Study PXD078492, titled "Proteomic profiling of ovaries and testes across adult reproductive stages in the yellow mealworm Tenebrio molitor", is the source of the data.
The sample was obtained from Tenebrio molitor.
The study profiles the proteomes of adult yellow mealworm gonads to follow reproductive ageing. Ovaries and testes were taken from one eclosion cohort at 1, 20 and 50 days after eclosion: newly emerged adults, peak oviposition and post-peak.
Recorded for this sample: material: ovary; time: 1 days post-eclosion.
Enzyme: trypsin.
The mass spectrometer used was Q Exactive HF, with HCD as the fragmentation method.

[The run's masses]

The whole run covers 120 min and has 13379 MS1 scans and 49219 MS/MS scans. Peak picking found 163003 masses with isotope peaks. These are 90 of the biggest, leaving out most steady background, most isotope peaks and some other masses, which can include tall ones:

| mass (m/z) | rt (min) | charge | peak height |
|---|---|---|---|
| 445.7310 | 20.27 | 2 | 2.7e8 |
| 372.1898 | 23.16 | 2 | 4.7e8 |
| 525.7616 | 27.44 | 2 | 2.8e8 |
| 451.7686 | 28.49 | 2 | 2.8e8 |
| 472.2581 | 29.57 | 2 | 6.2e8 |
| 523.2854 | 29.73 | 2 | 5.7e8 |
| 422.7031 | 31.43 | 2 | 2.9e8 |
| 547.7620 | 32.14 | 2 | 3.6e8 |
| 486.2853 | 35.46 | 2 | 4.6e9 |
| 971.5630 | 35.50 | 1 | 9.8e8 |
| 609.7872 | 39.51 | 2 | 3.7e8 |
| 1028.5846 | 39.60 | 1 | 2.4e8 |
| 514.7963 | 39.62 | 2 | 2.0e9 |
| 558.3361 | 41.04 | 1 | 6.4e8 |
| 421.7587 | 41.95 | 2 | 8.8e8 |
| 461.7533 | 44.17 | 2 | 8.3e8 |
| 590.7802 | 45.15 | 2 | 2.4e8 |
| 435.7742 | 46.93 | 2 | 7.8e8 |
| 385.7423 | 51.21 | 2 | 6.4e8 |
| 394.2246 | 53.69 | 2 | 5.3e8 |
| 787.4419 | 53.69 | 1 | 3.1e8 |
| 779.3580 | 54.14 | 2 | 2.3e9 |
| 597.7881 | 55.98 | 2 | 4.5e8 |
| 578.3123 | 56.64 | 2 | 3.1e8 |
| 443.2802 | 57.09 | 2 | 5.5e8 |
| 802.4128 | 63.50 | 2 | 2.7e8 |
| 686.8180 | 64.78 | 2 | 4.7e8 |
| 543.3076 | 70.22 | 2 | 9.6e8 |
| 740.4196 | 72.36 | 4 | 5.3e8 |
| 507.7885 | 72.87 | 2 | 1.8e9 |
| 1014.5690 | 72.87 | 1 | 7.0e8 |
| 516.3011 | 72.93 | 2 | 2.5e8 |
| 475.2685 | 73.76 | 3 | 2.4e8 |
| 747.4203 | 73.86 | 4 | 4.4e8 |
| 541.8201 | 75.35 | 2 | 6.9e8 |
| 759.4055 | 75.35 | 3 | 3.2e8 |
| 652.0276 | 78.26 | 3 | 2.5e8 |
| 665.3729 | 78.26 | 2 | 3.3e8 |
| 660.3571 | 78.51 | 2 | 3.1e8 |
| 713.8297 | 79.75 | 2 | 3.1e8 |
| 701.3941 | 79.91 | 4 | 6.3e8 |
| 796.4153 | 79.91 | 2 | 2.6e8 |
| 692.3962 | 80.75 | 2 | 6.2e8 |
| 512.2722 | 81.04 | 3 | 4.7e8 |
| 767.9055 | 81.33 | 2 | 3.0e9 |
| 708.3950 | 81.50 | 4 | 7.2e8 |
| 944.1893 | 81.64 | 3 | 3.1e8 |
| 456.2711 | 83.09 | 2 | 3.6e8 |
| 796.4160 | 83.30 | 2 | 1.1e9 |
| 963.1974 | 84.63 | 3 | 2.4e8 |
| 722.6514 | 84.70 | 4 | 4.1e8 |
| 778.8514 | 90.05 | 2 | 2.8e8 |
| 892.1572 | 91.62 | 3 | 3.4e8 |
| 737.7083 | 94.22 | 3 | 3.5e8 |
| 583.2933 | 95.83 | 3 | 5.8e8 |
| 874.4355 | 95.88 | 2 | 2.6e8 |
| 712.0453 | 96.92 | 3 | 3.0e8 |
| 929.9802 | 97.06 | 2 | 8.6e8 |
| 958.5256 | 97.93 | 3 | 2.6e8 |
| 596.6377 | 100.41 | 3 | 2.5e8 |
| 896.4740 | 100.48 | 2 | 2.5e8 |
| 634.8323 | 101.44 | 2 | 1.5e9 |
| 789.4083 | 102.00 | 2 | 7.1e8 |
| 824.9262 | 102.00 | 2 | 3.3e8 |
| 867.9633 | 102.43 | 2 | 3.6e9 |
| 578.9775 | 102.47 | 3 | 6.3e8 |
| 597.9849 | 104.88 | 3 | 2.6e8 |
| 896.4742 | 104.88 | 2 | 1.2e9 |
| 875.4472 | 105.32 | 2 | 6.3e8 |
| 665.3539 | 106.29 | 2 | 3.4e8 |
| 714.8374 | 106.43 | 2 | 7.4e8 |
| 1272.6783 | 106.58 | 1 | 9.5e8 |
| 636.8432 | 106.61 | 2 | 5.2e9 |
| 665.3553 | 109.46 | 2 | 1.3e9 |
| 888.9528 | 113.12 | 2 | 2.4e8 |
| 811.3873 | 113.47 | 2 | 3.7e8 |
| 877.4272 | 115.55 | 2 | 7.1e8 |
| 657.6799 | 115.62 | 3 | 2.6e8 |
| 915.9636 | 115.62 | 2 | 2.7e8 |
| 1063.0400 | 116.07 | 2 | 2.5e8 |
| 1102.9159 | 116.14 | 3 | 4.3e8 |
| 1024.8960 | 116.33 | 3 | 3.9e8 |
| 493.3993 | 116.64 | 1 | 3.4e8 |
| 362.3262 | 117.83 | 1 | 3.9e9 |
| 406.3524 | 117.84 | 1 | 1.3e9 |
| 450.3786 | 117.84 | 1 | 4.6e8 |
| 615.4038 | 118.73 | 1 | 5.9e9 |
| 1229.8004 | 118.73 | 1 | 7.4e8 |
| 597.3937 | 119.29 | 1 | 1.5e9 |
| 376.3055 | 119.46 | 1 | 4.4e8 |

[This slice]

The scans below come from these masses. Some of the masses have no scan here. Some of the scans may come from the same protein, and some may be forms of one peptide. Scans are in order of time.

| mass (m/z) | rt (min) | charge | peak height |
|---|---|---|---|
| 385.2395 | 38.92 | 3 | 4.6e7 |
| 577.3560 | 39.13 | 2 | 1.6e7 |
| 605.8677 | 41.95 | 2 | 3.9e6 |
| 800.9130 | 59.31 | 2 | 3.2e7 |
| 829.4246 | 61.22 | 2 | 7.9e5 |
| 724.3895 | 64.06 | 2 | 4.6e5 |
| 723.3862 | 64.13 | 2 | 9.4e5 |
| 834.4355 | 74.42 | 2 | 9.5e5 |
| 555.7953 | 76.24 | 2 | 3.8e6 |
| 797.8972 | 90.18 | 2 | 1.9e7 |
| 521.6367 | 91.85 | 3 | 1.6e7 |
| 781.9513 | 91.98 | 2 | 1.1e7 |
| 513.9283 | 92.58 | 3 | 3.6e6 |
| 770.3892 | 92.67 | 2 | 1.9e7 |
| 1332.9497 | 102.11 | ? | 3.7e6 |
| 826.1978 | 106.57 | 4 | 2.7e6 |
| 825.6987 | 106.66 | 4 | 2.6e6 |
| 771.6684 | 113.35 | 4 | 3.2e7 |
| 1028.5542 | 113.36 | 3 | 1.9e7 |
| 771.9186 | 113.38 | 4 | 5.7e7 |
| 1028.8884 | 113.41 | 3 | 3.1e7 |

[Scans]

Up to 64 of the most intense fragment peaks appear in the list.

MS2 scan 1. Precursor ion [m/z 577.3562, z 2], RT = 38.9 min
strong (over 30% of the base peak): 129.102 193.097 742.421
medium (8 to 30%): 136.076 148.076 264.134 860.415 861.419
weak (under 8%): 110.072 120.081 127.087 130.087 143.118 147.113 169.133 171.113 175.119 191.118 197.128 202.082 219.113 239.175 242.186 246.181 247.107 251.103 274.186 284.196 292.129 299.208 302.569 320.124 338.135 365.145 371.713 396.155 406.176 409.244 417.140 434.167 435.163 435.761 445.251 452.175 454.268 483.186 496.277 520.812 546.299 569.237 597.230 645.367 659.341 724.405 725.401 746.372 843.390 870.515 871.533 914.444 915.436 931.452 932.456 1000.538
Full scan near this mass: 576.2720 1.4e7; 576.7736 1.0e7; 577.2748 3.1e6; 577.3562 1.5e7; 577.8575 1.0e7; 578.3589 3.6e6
Assignments:
742.421,y7
435.761,y8^2
546.299,y5
870.515,y8
175.119,y1
645.367,y6
371.713,y7^2
171.113,b2
445.251,y4
284.196,b3
520.812,y10^2
299.208,internal GLK
143.118,a2
724.405,y7-H2O
454.268,internal PVTGV
Interpretation: LGLKPVTGVNR
P(correct): 0.99
Runners-up: none in contention
Protein: NAC-A/B domain-containing protein (GEV33_013183, A0A8J6H7E5)

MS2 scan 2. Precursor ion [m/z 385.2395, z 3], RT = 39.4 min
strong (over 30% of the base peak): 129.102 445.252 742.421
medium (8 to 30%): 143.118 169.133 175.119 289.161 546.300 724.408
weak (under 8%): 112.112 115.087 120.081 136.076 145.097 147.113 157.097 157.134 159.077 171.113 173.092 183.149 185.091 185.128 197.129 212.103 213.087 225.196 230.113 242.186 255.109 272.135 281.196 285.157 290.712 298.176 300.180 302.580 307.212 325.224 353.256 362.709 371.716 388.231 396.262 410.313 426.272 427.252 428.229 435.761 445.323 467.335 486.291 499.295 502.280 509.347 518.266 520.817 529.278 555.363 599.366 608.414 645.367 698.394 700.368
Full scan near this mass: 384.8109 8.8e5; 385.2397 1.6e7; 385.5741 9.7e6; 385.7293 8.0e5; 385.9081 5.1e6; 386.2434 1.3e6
Same neutral mass as scan 1, in a different charge state. The peaks in common include scan 1's y1, y4, y5, y6, y7, y7^2, y8^2 and y10^2.
Assignments:
129.102,internal GV-CO
742.421,y7
445.252,y4
546.300,y5
175.119,y1
289.161,y2
143.118,a2
169.133,internal PV-CO
724.408,y7-H2O
171.113,b2
272.135,y2-NH3
388.231,y3
157.097,internal GV
645.367,y6
371.716,y7^2
435.761,y8^2
197.129,internal PV
608.414,b6
242.186,internal LK
362.709,y7-H2O^2
325.224,internal KPV
520.817,y10^2
298.176,internal PVT
428.229,y4-NH3
396.262,internal GLKP
509.347,b5
427.252,y8-NH3^2
159.077,internal TG
529.278,y5-NH3
426.272,internal KPVT
Interpretation: LGLKPVTGVNR
P(correct): 0.99
Runners-up: none in contention
Protein: NAC-A/B domain-containing protein (GEV33_013183, A0A8J6H7E5)

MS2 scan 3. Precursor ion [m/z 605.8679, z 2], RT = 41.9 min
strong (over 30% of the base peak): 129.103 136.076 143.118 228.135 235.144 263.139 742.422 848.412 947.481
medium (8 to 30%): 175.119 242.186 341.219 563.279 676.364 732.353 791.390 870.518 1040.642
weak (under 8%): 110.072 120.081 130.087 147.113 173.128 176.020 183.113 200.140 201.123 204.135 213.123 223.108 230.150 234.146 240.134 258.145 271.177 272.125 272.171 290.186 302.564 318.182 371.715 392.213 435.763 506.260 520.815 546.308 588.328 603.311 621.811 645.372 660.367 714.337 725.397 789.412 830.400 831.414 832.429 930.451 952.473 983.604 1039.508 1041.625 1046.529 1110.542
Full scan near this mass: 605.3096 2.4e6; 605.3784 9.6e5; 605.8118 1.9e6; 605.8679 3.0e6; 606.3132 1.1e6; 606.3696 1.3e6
Compared with scan 1, the neutral mass is about 57.02 Da heavier. Recurring here: scan 1's y1, y6, y7, y7^2, y8, y8^2 and y10^2. Moved by the same mass: scan 1's b2 to 228.135, b3 to 341.219.
Assignments:
742.422,y7
143.118,a1
228.135,b2
870.518,y8
175.119,y1
341.219,b3
200.140,a2
435.763,y8^2
983.604,y9
240.134,internal VTG-H2O
725.397,y7-NH3
258.145,internal VTG
520.815,y10^2
645.372,y6
371.715,y7^2
Interpretation: (cam)-LGLKPVTGVNR
P(correct): 0.80
Runners-up: another sequence or form [0.20]
Protein: NAC-A/B domain-containing protein (GEV33_013183, A0A8J6H7E5), if the peptide is right

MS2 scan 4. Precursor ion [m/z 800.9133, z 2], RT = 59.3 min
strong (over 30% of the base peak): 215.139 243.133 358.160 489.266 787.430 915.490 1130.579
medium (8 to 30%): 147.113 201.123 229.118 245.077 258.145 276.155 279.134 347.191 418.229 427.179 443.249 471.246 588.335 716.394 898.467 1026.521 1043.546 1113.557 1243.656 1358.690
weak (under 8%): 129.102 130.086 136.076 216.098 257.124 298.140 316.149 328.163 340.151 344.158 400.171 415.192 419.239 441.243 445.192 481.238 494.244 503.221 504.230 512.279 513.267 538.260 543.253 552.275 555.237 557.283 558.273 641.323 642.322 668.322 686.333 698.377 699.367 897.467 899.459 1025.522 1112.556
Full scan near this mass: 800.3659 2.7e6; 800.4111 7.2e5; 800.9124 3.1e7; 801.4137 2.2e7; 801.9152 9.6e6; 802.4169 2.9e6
Assignments:
358.160,b3
1130.579,y11
787.430,y8
489.266,y5
243.133,b2
215.139,a2
915.490,y9
418.229,y4
347.191,y3
588.335,y6
1043.546,y10
716.394,y7
1358.690,y13
201.123,internal LS
1026.521,y10-NH3
898.467,y9-NH3
147.113,y1
245.077,internal ED
443.249,a4
276.155,y2
258.145,y2-H2O
1113.557,y11-NH3
229.118,internal DL
471.246,b4
1243.656,y12
216.098,internal SQ
699.367,y7-NH3
344.158,internal SQQ
445.192,internal EDLS
316.149,internal DLS
129.102,y1-H2O
340.151,b3-H2O
130.086,y1-NH3
328.163,internal QQA
513.267,y10-H2O^2
1112.556,b10
257.124,internal QQ
686.333,b6
668.322,b6-H2O
558.273,b5
298.140,internal DLS-H2O
415.192,internal SQQA
698.377,y7-H2O
557.283,y11-NH3^2
Interpretation: IEDLSQQAQVAAAEK
P(correct): 0.99
Runners-up: none in contention
Protein: NAC-A/B domain-containing protein (GEV33_013183, A0A8J6H7E5)

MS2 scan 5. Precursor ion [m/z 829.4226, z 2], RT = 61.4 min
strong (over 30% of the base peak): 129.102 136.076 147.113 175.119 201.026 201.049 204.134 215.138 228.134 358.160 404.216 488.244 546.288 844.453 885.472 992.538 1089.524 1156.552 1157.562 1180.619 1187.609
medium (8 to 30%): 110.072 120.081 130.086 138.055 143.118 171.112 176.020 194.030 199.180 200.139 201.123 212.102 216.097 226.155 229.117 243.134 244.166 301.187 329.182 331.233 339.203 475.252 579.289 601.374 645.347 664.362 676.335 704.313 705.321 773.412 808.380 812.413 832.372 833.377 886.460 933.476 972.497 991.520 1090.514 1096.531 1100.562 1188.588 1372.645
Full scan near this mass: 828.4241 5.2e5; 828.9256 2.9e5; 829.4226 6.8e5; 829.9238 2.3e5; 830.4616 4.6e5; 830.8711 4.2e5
Against scan 4, the neutral mass is about 57.02 Da heavier. The peaks in common include that scan's b2, b3 and y1. Shifted by that mass: scan 4's y3 to 404.216, y4 to 475.252, y5 to 546.288, y6 to 645.347, y7 to 773.412.
Assignments:
129.102,y1-H2O
358.160,b3
844.453,y8
546.288,y5
147.113,y1
1187.609,y11
404.216,y3
215.138,a2
243.134,b2
475.252,y4
972.497,y9
130.086,y1-NH3
1100.562,y10
773.412,y7
645.347,y6
329.182,internal LSQ
Interpretation: IEDLSQQAQVAAAE(cam)K
P(correct): 0.75
Runners-up: another sequence or form [0.25]
Protein: NAC-A/B domain-containing protein (GEV33_013183, A0A8J6H7E5), if the peptide is right

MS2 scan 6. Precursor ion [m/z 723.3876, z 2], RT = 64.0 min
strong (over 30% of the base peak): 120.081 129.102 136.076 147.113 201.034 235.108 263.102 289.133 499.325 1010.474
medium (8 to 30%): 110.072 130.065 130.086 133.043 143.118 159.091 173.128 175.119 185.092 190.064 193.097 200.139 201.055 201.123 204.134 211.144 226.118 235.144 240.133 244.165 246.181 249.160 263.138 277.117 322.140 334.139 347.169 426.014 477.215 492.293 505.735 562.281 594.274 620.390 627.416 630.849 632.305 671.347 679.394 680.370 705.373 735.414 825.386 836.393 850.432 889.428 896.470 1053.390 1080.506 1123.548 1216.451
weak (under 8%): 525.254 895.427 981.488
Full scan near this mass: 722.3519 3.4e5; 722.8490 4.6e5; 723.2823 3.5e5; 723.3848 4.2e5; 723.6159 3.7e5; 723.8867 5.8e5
Assignments:
129.102,y1-H2O
120.081,imm. F
147.113,y1
499.325,y5
235.108,a2
263.102,b2
130.086,y1-NH3
334.139,b3
627.416,y6
492.293,y9^2
201.123,y2-NH3
200.139,y2-H2O
Interpretation: DFAENELKPIAAK
P(correct): 0.85
Runners-up: another sequence or form [0.15]
Protein: Short-chain specific acyl-CoA dehydrogenase, mitochondrial (GEV33_008126, A0A8J6HH61)

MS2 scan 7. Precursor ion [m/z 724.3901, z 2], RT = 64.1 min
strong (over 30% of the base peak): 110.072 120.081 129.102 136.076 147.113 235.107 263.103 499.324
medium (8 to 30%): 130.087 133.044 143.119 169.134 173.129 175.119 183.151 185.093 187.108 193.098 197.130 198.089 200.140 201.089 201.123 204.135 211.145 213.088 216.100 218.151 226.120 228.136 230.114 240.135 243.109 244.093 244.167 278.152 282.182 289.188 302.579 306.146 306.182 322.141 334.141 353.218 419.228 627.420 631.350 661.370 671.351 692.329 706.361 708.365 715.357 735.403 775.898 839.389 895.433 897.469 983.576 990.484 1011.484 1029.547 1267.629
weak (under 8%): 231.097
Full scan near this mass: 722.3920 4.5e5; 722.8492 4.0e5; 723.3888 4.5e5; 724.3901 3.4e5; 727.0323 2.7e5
Assignments:
129.102,y1-H2O
235.107,a2
147.113,y1
499.324,y5
120.081,imm. F
263.103,b2
130.087,y1-NH3
218.151,y2
289.188,y3
334.141,b3
200.140,y2-H2O
306.146,a3
353.218,internal PIAA
282.182,internal PIA
201.123,y2-NH3
627.420,y6
Interpretation: DFAENELKPIAAK picked at isotope +2
P(correct): 0.99
Runners-up: none in contention
Protein: Short-chain specific acyl-CoA dehydrogenase, mitochondrial (GEV33_008126, A0A8J6HH61)

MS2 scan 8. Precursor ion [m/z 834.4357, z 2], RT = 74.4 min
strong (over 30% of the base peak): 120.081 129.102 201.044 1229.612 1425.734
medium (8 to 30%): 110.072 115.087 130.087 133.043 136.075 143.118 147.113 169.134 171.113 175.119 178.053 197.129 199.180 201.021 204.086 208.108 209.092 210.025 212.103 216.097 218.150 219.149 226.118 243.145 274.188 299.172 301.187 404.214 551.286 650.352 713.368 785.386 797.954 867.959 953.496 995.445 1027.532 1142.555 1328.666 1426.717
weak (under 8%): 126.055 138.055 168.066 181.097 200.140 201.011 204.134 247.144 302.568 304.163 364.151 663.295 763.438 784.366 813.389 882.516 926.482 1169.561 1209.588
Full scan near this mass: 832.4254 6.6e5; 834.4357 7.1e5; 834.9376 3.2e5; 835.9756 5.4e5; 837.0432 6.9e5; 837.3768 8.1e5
Assignments:
129.102,y1-H2O
1425.734,y13
120.081,imm. F
1229.612,y11
136.075,imm. Y
226.118,b2-NH3
147.113,y1
650.352,y6
551.286,y5
218.150,y2
243.145,b2
1027.532,y9
130.087,y1-NH3
1142.555,y10
404.214,y4
713.368,y13^2
1328.666,y12
663.295,internal PVSDTY
200.140,y2-H2O
763.438,y7
926.482,y8
304.163,internal VFG
Interpretation: KNPVSDTYIVFGEAK
P(correct): 0.99
Runners-up: none in contention
Protein: NAC-A/B domain-containing protein (GEV33_013183, A0A8J6H7E5)

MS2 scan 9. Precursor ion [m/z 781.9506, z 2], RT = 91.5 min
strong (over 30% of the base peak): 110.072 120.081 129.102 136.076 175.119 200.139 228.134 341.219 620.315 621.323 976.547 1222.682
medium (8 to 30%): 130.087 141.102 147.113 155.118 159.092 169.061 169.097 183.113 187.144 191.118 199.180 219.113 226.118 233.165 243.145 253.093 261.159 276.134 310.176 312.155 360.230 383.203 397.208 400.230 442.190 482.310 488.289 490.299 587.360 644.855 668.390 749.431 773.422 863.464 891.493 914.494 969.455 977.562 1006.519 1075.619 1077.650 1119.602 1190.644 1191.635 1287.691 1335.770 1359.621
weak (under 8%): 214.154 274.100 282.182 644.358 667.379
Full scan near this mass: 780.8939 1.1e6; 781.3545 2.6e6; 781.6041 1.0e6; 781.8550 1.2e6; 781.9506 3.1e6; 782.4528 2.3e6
Assignments:
200.139,a2
228.134,b2
120.081,imm. F
621.323,y5
341.219,b3
136.076,imm. Y
129.102,y1-H2O
976.547,y8
1222.682,y10
1075.619,y9
863.464,y7
147.113,y1
1335.770,y11
261.159,internal LF
310.176,y2
488.289,b4
130.087,y1-NH3
243.145,internal NK
668.390,y11^2
233.165,internal LF-CO
312.155,internal PDV
360.230,internal LFV
587.360,b5
Interpretation: NILFVINKPDVYK
P(correct): 0.99
Runners-up: none in contention
Protein: NAC-A/B domain-containing protein (GEV33_013183, A0A8J6H7E5)
Probably mixed in: AFGVHDQSHSFQFHHDQFWYGYPQR [z=4] - y1 175.119, b2 219.113, b3 276.134, y3 400.230, y5 620.315, y7 969.455, y10 1359.621

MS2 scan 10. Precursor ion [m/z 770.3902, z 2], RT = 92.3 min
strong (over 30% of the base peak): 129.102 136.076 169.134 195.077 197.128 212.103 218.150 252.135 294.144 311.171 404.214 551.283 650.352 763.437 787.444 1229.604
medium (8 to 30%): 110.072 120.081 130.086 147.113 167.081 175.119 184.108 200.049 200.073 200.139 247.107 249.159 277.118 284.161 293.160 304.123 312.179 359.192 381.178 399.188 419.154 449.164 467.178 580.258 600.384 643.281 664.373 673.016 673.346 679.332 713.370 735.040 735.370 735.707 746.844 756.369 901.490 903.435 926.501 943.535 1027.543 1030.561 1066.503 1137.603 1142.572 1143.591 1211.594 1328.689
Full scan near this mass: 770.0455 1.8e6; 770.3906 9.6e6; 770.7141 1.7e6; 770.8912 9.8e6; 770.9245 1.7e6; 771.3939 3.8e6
Relative to scan 8, this peptide measures about 128.09 Da lighter. Recurring here: that scan's y5, y6, y7, y8, y9, y10, y11 and y13^2.
Assignments:
1229.604,y11
294.144,b3-NH3
551.283,y5
311.171,b3
136.076,imm. Y
650.352,y6
212.103,b2
169.134,internal PV-CO
404.214,y4
763.437,y7
218.150,y2
129.102,y1-H2O
197.128,internal PV
195.077,b2-NH3
926.501,y8
293.160,b3-H2O
1027.543,y9
120.081,imm. F
184.108,a2
1142.572,y10
147.113,y1
200.139,y2-H2O
467.178,internal SDTY
130.086,y1-NH3
1211.594,y11-H2O
381.178,b4-NH3
284.161,internal PVS
399.188,internal PVSD
713.370,y13^2
Interpretation: NPVSDTYIVFGEAK
P(correct): 0.99
Runners-up: none in contention
Protein: NAC-A/B domain-containing protein (GEV33_013183, A0A8J6H7E5)

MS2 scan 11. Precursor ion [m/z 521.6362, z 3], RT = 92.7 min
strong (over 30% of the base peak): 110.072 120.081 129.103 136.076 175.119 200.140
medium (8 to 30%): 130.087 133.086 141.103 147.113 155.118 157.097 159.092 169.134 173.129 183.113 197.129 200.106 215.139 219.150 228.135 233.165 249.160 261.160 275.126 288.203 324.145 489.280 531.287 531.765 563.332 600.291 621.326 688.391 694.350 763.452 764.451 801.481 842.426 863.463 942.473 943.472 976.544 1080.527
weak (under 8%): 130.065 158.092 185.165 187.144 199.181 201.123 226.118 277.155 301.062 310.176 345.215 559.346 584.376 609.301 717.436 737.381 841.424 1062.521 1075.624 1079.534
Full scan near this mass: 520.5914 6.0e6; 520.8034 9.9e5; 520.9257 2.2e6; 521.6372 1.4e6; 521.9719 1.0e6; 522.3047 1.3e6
The same neutral mass as scan 9, in a different charge state. The peaks in common include scan 9's b2, y1, y2, y5, y7, y8 and y9.
Assignments:
129.103,y1-H2O
120.081,imm. F
136.076,imm. Y
200.140,a2
147.113,y1
621.326,y5
228.135,b2
863.463,y7
976.544,y8
130.087,y1-NH3
310.176,y2
1075.624,y9
Interpretation: NILFVINKPDVYK
P(correct): 0.99
Runners-up: none in contention
Protein: NAC-A/B domain-containing protein (GEV33_013183, A0A8J6H7E5)

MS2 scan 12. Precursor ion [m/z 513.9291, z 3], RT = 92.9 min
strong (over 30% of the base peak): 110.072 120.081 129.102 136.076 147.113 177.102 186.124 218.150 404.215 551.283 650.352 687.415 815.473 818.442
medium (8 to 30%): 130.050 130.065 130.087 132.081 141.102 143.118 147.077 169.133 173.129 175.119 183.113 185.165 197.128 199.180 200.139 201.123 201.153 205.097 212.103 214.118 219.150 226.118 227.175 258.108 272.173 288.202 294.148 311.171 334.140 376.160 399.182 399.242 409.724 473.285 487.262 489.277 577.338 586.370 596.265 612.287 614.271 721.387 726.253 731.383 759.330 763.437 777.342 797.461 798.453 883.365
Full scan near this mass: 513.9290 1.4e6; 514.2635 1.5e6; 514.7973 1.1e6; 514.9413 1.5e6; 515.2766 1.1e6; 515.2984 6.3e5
Same neutral mass as scan 10, in a different charge state. Shared peaks include that scan's b2, b3, y1, y2, y4, y5, y6 and y7.
Assignments:
120.081,imm. F
136.076,imm. Y
129.102,y1-H2O
551.283,y5
650.352,y6
404.215,y4
147.113,y1
218.150,y2
201.123,y2-NH3
130.087,y1-NH3
311.171,b3
334.140,internal FGE
596.265,b6-H2O
212.103,b2
759.330,b7-H2O
294.148,b3-NH3
763.437,y7
777.342,b7
200.139,y2-H2O
258.108,internal GEA
Interpretation: NPVSDTYIVFGEAK
P(correct): 0.99
Runners-up: none in contention
Protein: NAC-A/B domain-containing protein (GEV33_013183, A0A8J6H7E5)

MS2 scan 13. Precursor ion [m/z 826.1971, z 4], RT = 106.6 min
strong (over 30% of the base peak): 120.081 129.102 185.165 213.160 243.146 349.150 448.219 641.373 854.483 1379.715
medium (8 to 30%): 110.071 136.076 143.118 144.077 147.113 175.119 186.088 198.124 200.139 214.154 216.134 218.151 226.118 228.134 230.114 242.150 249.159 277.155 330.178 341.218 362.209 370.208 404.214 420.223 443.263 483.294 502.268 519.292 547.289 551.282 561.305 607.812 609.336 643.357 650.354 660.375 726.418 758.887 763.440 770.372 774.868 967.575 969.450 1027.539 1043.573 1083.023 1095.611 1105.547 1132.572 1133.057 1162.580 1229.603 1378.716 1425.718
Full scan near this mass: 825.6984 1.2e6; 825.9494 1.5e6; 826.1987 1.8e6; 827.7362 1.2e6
Assignments:
129.102,y1-H2O
120.081,imm. F
136.076,imm. Y
1229.603,y11
216.134,b2
650.354,y6
200.139,y2-H2O
551.282,y5
147.113,y1
1425.718,y13
443.263,b4
341.218,internal NIL
726.418,b13-H2O^2
218.151,y2
763.440,y7
198.124,b2-H2O
330.178,b3
1027.539,y9
404.214,y4
Interpretation: SKNILFVIN(deam)KPDVYKNPVSDTYIVFGEAK picked at isotope +2
P(correct): 0.45
Runners-up: SKNILFVINKPDVYKN(deam)PVSDTYIVFGEAK picked at isotope +2 [0.40]; another sequence or form [0.15]
Protein: NAC-A/B domain-containing protein (GEV33_013183, A0A8J6H7E5)

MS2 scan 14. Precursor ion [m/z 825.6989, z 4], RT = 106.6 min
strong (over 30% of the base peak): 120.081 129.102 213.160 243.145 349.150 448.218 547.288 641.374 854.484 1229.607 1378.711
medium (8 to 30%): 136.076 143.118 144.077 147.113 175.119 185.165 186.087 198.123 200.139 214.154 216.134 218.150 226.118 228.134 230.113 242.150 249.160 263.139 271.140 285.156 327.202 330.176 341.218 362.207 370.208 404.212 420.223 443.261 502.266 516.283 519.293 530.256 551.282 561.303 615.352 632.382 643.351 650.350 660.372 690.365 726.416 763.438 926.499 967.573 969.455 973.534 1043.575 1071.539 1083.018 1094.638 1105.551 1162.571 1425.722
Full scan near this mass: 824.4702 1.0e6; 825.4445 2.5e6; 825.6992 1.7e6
Assignments:
129.102,y1-H2O
120.081,imm. F
1229.607,y11
136.076,imm. Y
216.134,b2
650.350,y6
200.139,y2-H2O
551.282,y5
198.123,b2-H2O
1425.722,y13
147.113,y1
404.212,y4
443.261,b4
330.176,b3
763.438,y7
926.499,y8
327.202,internal VIN
218.150,y2
726.416,b13-NH3^2
341.218,internal NIL
1071.539,y19^2
Interpretation: SKNILFVINKPDVYKNPVSDTYIVFGEAK picked at isotope +1
P(correct): 0.90
Runners-up: none in contention
Protein: NAC-A/B domain-containing protein (GEV33_013183, A0A8J6H7E5)

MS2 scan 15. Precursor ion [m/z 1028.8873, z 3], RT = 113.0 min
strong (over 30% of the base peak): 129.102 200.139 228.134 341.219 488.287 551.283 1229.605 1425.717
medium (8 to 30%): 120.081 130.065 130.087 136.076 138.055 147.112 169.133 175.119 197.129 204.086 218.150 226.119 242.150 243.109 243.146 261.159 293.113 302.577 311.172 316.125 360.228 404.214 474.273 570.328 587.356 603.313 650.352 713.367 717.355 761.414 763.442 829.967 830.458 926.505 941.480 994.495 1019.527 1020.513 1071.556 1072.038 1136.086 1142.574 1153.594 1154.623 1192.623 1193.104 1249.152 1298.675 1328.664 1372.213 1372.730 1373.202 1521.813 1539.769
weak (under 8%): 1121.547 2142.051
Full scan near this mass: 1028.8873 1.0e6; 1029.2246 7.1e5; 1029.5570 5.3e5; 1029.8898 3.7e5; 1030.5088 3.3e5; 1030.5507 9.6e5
Assignments:
200.139,a2
228.134,b2
341.219,b3
129.102,y1-H2O
1425.717,y13
1229.605,y11
551.283,y5
488.287,b4
587.356,b5
136.076,imm. Y
650.352,y6
120.081,imm. F
1539.769,y14
147.112,y1
404.214,y4
261.159,internal LF
218.150,y2
1249.152,y22^2
169.133,internal PV-CO
926.505,y8
713.367,y13^2
763.442,y7
360.228,internal LFV
1142.574,y10
570.328,b5-NH3
130.087,y1-NH3
1372.213,y24^2
197.129,internal PV
474.273,internal FVIN
243.146,internal NK
829.967,b14^2
1328.664,y12
717.355,internal PDVYKN
311.172,internal NPV
603.313,internal PDVYK
Interpretation: NILFVINKPDVYKNPVSDTYIVFGEAK picked at isotope +1
P(correct): 0.99
Runners-up: none in contention
Protein: NAC-A/B domain-containing protein (GEV33_013183, A0A8J6H7E5)

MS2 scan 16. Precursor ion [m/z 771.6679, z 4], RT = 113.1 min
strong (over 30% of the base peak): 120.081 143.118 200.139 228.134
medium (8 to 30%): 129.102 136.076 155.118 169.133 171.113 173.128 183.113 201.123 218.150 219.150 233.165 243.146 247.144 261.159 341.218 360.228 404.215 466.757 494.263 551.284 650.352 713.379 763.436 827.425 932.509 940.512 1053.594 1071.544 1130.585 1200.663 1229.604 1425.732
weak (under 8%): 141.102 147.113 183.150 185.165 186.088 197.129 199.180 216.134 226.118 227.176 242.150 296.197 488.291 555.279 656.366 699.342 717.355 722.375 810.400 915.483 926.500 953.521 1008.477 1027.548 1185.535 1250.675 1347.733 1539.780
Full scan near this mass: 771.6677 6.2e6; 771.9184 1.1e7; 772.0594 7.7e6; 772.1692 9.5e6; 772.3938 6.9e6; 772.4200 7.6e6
Compared with scan 8, this peptide measures about 1415.79 Da heavier. Shared peaks include scan 8's y4, y5, y6, y7, y8, y9, y11 and y13.
Assignments:
200.139,a2
228.134,b2
120.081,imm. F
129.102,y1-H2O
136.076,imm. Y
650.352,y6
551.284,y5
1229.604,y11
261.159,internal LF
341.218,b3
763.436,y7
1425.732,y13
233.165,internal LF-CO
360.228,internal LFV
404.215,y4
218.150,y2
169.133,internal PV-CO
243.146,internal NK
1071.544,y19^2
219.150,internal FV-CO
201.123,y2-NH3
247.144,internal FV
926.500,y8
197.129,internal PV
199.180,internal IL-CO
1027.548,y9
717.355,internal PDVYKN
1539.780,y14
147.113,y1
488.291,b4
227.176,internal IL
Interpretation: NILFVINKPDVYKNPVSDTYIVFGEAK
P(correct): 0.99
Runners-up: none in contention
Protein: NAC-A/B domain-containing protein (GEV33_013183, A0A8J6H7E5)

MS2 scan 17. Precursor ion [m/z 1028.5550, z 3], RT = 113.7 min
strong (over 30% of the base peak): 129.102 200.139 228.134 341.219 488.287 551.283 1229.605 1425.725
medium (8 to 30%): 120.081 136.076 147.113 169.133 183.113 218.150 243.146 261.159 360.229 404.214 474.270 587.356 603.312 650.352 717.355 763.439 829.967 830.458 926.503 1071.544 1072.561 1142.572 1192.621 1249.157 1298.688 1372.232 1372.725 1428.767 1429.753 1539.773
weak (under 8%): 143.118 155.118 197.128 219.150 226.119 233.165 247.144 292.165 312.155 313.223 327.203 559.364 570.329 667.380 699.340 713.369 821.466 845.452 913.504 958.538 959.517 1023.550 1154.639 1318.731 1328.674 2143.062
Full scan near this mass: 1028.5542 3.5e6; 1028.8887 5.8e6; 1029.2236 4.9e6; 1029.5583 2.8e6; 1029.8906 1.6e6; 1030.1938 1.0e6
The same neutral mass as scan 16, in a different charge state. Shared peaks include that scan's y5, y6, y7, y8, y11, y13, y14 and y19^2.
Assignments:
200.139,a2
228.134,b2
341.219,b3
1425.725,y13
129.102,y1-H2O
488.287,b4
1229.605,y11
551.283,y5
650.352,y6
587.356,b5
404.214,y4
1372.725,y24^2 isotope
1539.773,y14
218.150,y2
261.159,internal LF
136.076,imm. Y
120.081,imm. F
360.229,internal LFV
1249.157,y22^2
243.146,internal NK
1071.544,y19^2
717.355,internal PDVYKN
169.133,internal PV-CO
1428.767,y25^2
1142.572,y10
763.439,y7
1372.232,y24^2
926.503,y8
603.312,internal PDVYK
474.270,internal FVIN
1298.688,y23^2
147.113,y1
1192.621,y21^2
829.967,b14^2
313.223,a3
570.329,b5-NH3
292.165,internal YK
1328.674,y12
713.369,y13^2
197.128,internal PV
247.144,internal FV
233.165,internal LF-CO
559.364,a5
219.150,internal FV-CO
312.155,internal PDV
327.203,internal VIN
Interpretation: NILFVINKPDVYKNPVSDTYIVFGEAK
P(correct): 0.99
Runners-up: none in contention
Protein: NAC-A/B domain-containing protein (GEV33_013183, A0A8J6H7E5)

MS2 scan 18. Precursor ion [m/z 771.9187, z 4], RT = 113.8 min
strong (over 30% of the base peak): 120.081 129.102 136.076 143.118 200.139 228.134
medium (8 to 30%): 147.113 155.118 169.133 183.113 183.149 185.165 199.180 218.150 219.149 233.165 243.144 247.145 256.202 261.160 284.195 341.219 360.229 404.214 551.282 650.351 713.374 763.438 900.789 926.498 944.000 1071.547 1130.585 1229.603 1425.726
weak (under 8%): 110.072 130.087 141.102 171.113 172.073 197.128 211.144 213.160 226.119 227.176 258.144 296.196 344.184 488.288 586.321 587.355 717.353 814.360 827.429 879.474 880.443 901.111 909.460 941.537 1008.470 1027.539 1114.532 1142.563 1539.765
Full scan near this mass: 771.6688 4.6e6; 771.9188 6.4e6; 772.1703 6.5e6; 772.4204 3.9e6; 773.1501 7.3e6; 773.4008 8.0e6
Assignments:
200.139,a2
228.134,b2
136.076,imm. Y
120.081,imm. F
129.102,y1-H2O
650.351,y6
551.282,y5
1229.603,y11
341.219,b3
261.160,internal LF
763.438,y7
1425.726,y13
404.214,y4
147.113,y1
233.165,internal LF-CO
247.145,internal FV
218.150,y2
360.229,internal LFV
169.133,internal PV-CO
219.149,internal FV-CO
1071.547,y19^2
243.144,internal NK
199.180,internal IL-CO
926.498,y8
185.165,internal VI-CO
227.176,internal IL
213.160,internal VI
197.128,internal PV
130.087,y1-NH3
717.353,internal PDVYKN
1027.539,y9
1539.765,y14
1142.563,y10
587.355,b5
488.288,b4
Interpretation: NILFVINKPDVYKNPVSDTYIVFGEAK picked at isotope +1
P(correct): 0.98
Runners-up: none in contention
Protein: NAC-A/B domain-containing protein (GEV33_013183, A0A8J6H7E5)

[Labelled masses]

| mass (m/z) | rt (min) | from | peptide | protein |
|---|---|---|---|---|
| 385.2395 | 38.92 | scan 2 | LGLKPVTGVNR | NAC-A/B domain-containing protein (A0A8J6H7E5) |
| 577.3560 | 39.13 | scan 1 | LGLKPVTGVNR | NAC-A/B domain-containing protein (A0A8J6H7E5) |
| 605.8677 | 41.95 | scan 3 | (cam)-LGLKPVTGVNR (uncertain) | NAC-A/B domain-containing protein (A0A8J6H7E5), if the peptide is right |
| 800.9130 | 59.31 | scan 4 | IEDLSQQAQVAAAEK | NAC-A/B domain-containing protein (A0A8J6H7E5) |
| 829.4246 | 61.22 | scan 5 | IEDLSQQAQVAAAE(cam)K (uncertain) | NAC-A/B domain-containing protein (A0A8J6H7E5), if the peptide is right |
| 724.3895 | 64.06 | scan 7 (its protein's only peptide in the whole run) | DFAENELKPIAAK picked at isotope +2 | Short-chain specific acyl-CoA dehydrogenase, mitochondrial (A0A8J6HH61) (rests on one peptide) |
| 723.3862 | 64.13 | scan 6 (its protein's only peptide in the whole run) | DFAENELKPIAAK | Short-chain specific acyl-CoA dehydrogenase, mitochondrial (A0A8J6HH61) (rests on one peptide) |
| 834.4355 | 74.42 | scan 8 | KNPVSDTYIVFGEAK | NAC-A/B domain-containing protein (A0A8J6H7E5) |
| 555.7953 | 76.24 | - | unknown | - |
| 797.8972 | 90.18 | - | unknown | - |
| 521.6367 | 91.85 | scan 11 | NILFVINKPDVYK | NAC-A/B domain-containing protein (A0A8J6H7E5) |
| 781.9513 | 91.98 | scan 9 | NILFVINKPDVYK | NAC-A/B domain-containing protein (A0A8J6H7E5) |
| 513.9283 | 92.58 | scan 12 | NPVSDTYIVFGEAK | NAC-A/B domain-containing protein (A0A8J6H7E5) |
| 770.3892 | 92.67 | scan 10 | NPVSDTYIVFGEAK | NAC-A/B domain-containing protein (A0A8J6H7E5) |
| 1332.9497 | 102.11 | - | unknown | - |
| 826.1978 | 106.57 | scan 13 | SKNILFVIN(deam)KPDVYKNPVSDTYIVFGEAK picked at isotope +2 (uncertain) | NAC-A/B domain-containing protein (A0A8J6H7E5) |
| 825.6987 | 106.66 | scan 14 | SKNILFVINKPDVYKNPVSDTYIVFGEAK picked at isotope +1 | NAC-A/B domain-containing protein (A0A8J6H7E5) |
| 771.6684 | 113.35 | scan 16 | NILFVINKPDVYKNPVSDTYIVFGEAK | NAC-A/B domain-containing protein (A0A8J6H7E5) |
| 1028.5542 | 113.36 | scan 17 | NILFVINKPDVYKNPVSDTYIVFGEAK | NAC-A/B domain-containing protein (A0A8J6H7E5) |
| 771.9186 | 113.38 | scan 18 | NILFVINKPDVYKNPVSDTYIVFGEAK picked at isotope +1 | NAC-A/B domain-containing protein (A0A8J6H7E5) |
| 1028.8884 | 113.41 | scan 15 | NILFVINKPDVYKNPVSDTYIVFGEAK picked at isotope +1 | NAC-A/B domain-containing protein (A0A8J6H7E5) |

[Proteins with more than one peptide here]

- Scans 1, 2, 4, 8, 9, 10, 11, 12, 13, 14, 15, 16, 17 and 18: 7 peptides of NAC-A/B domain-containing protein (GEV33_013183, A0A8J6H7E5). These scans cover residues 80-90 and 96-139 of its 238 residues. Scans 3 and 5 may belong here too.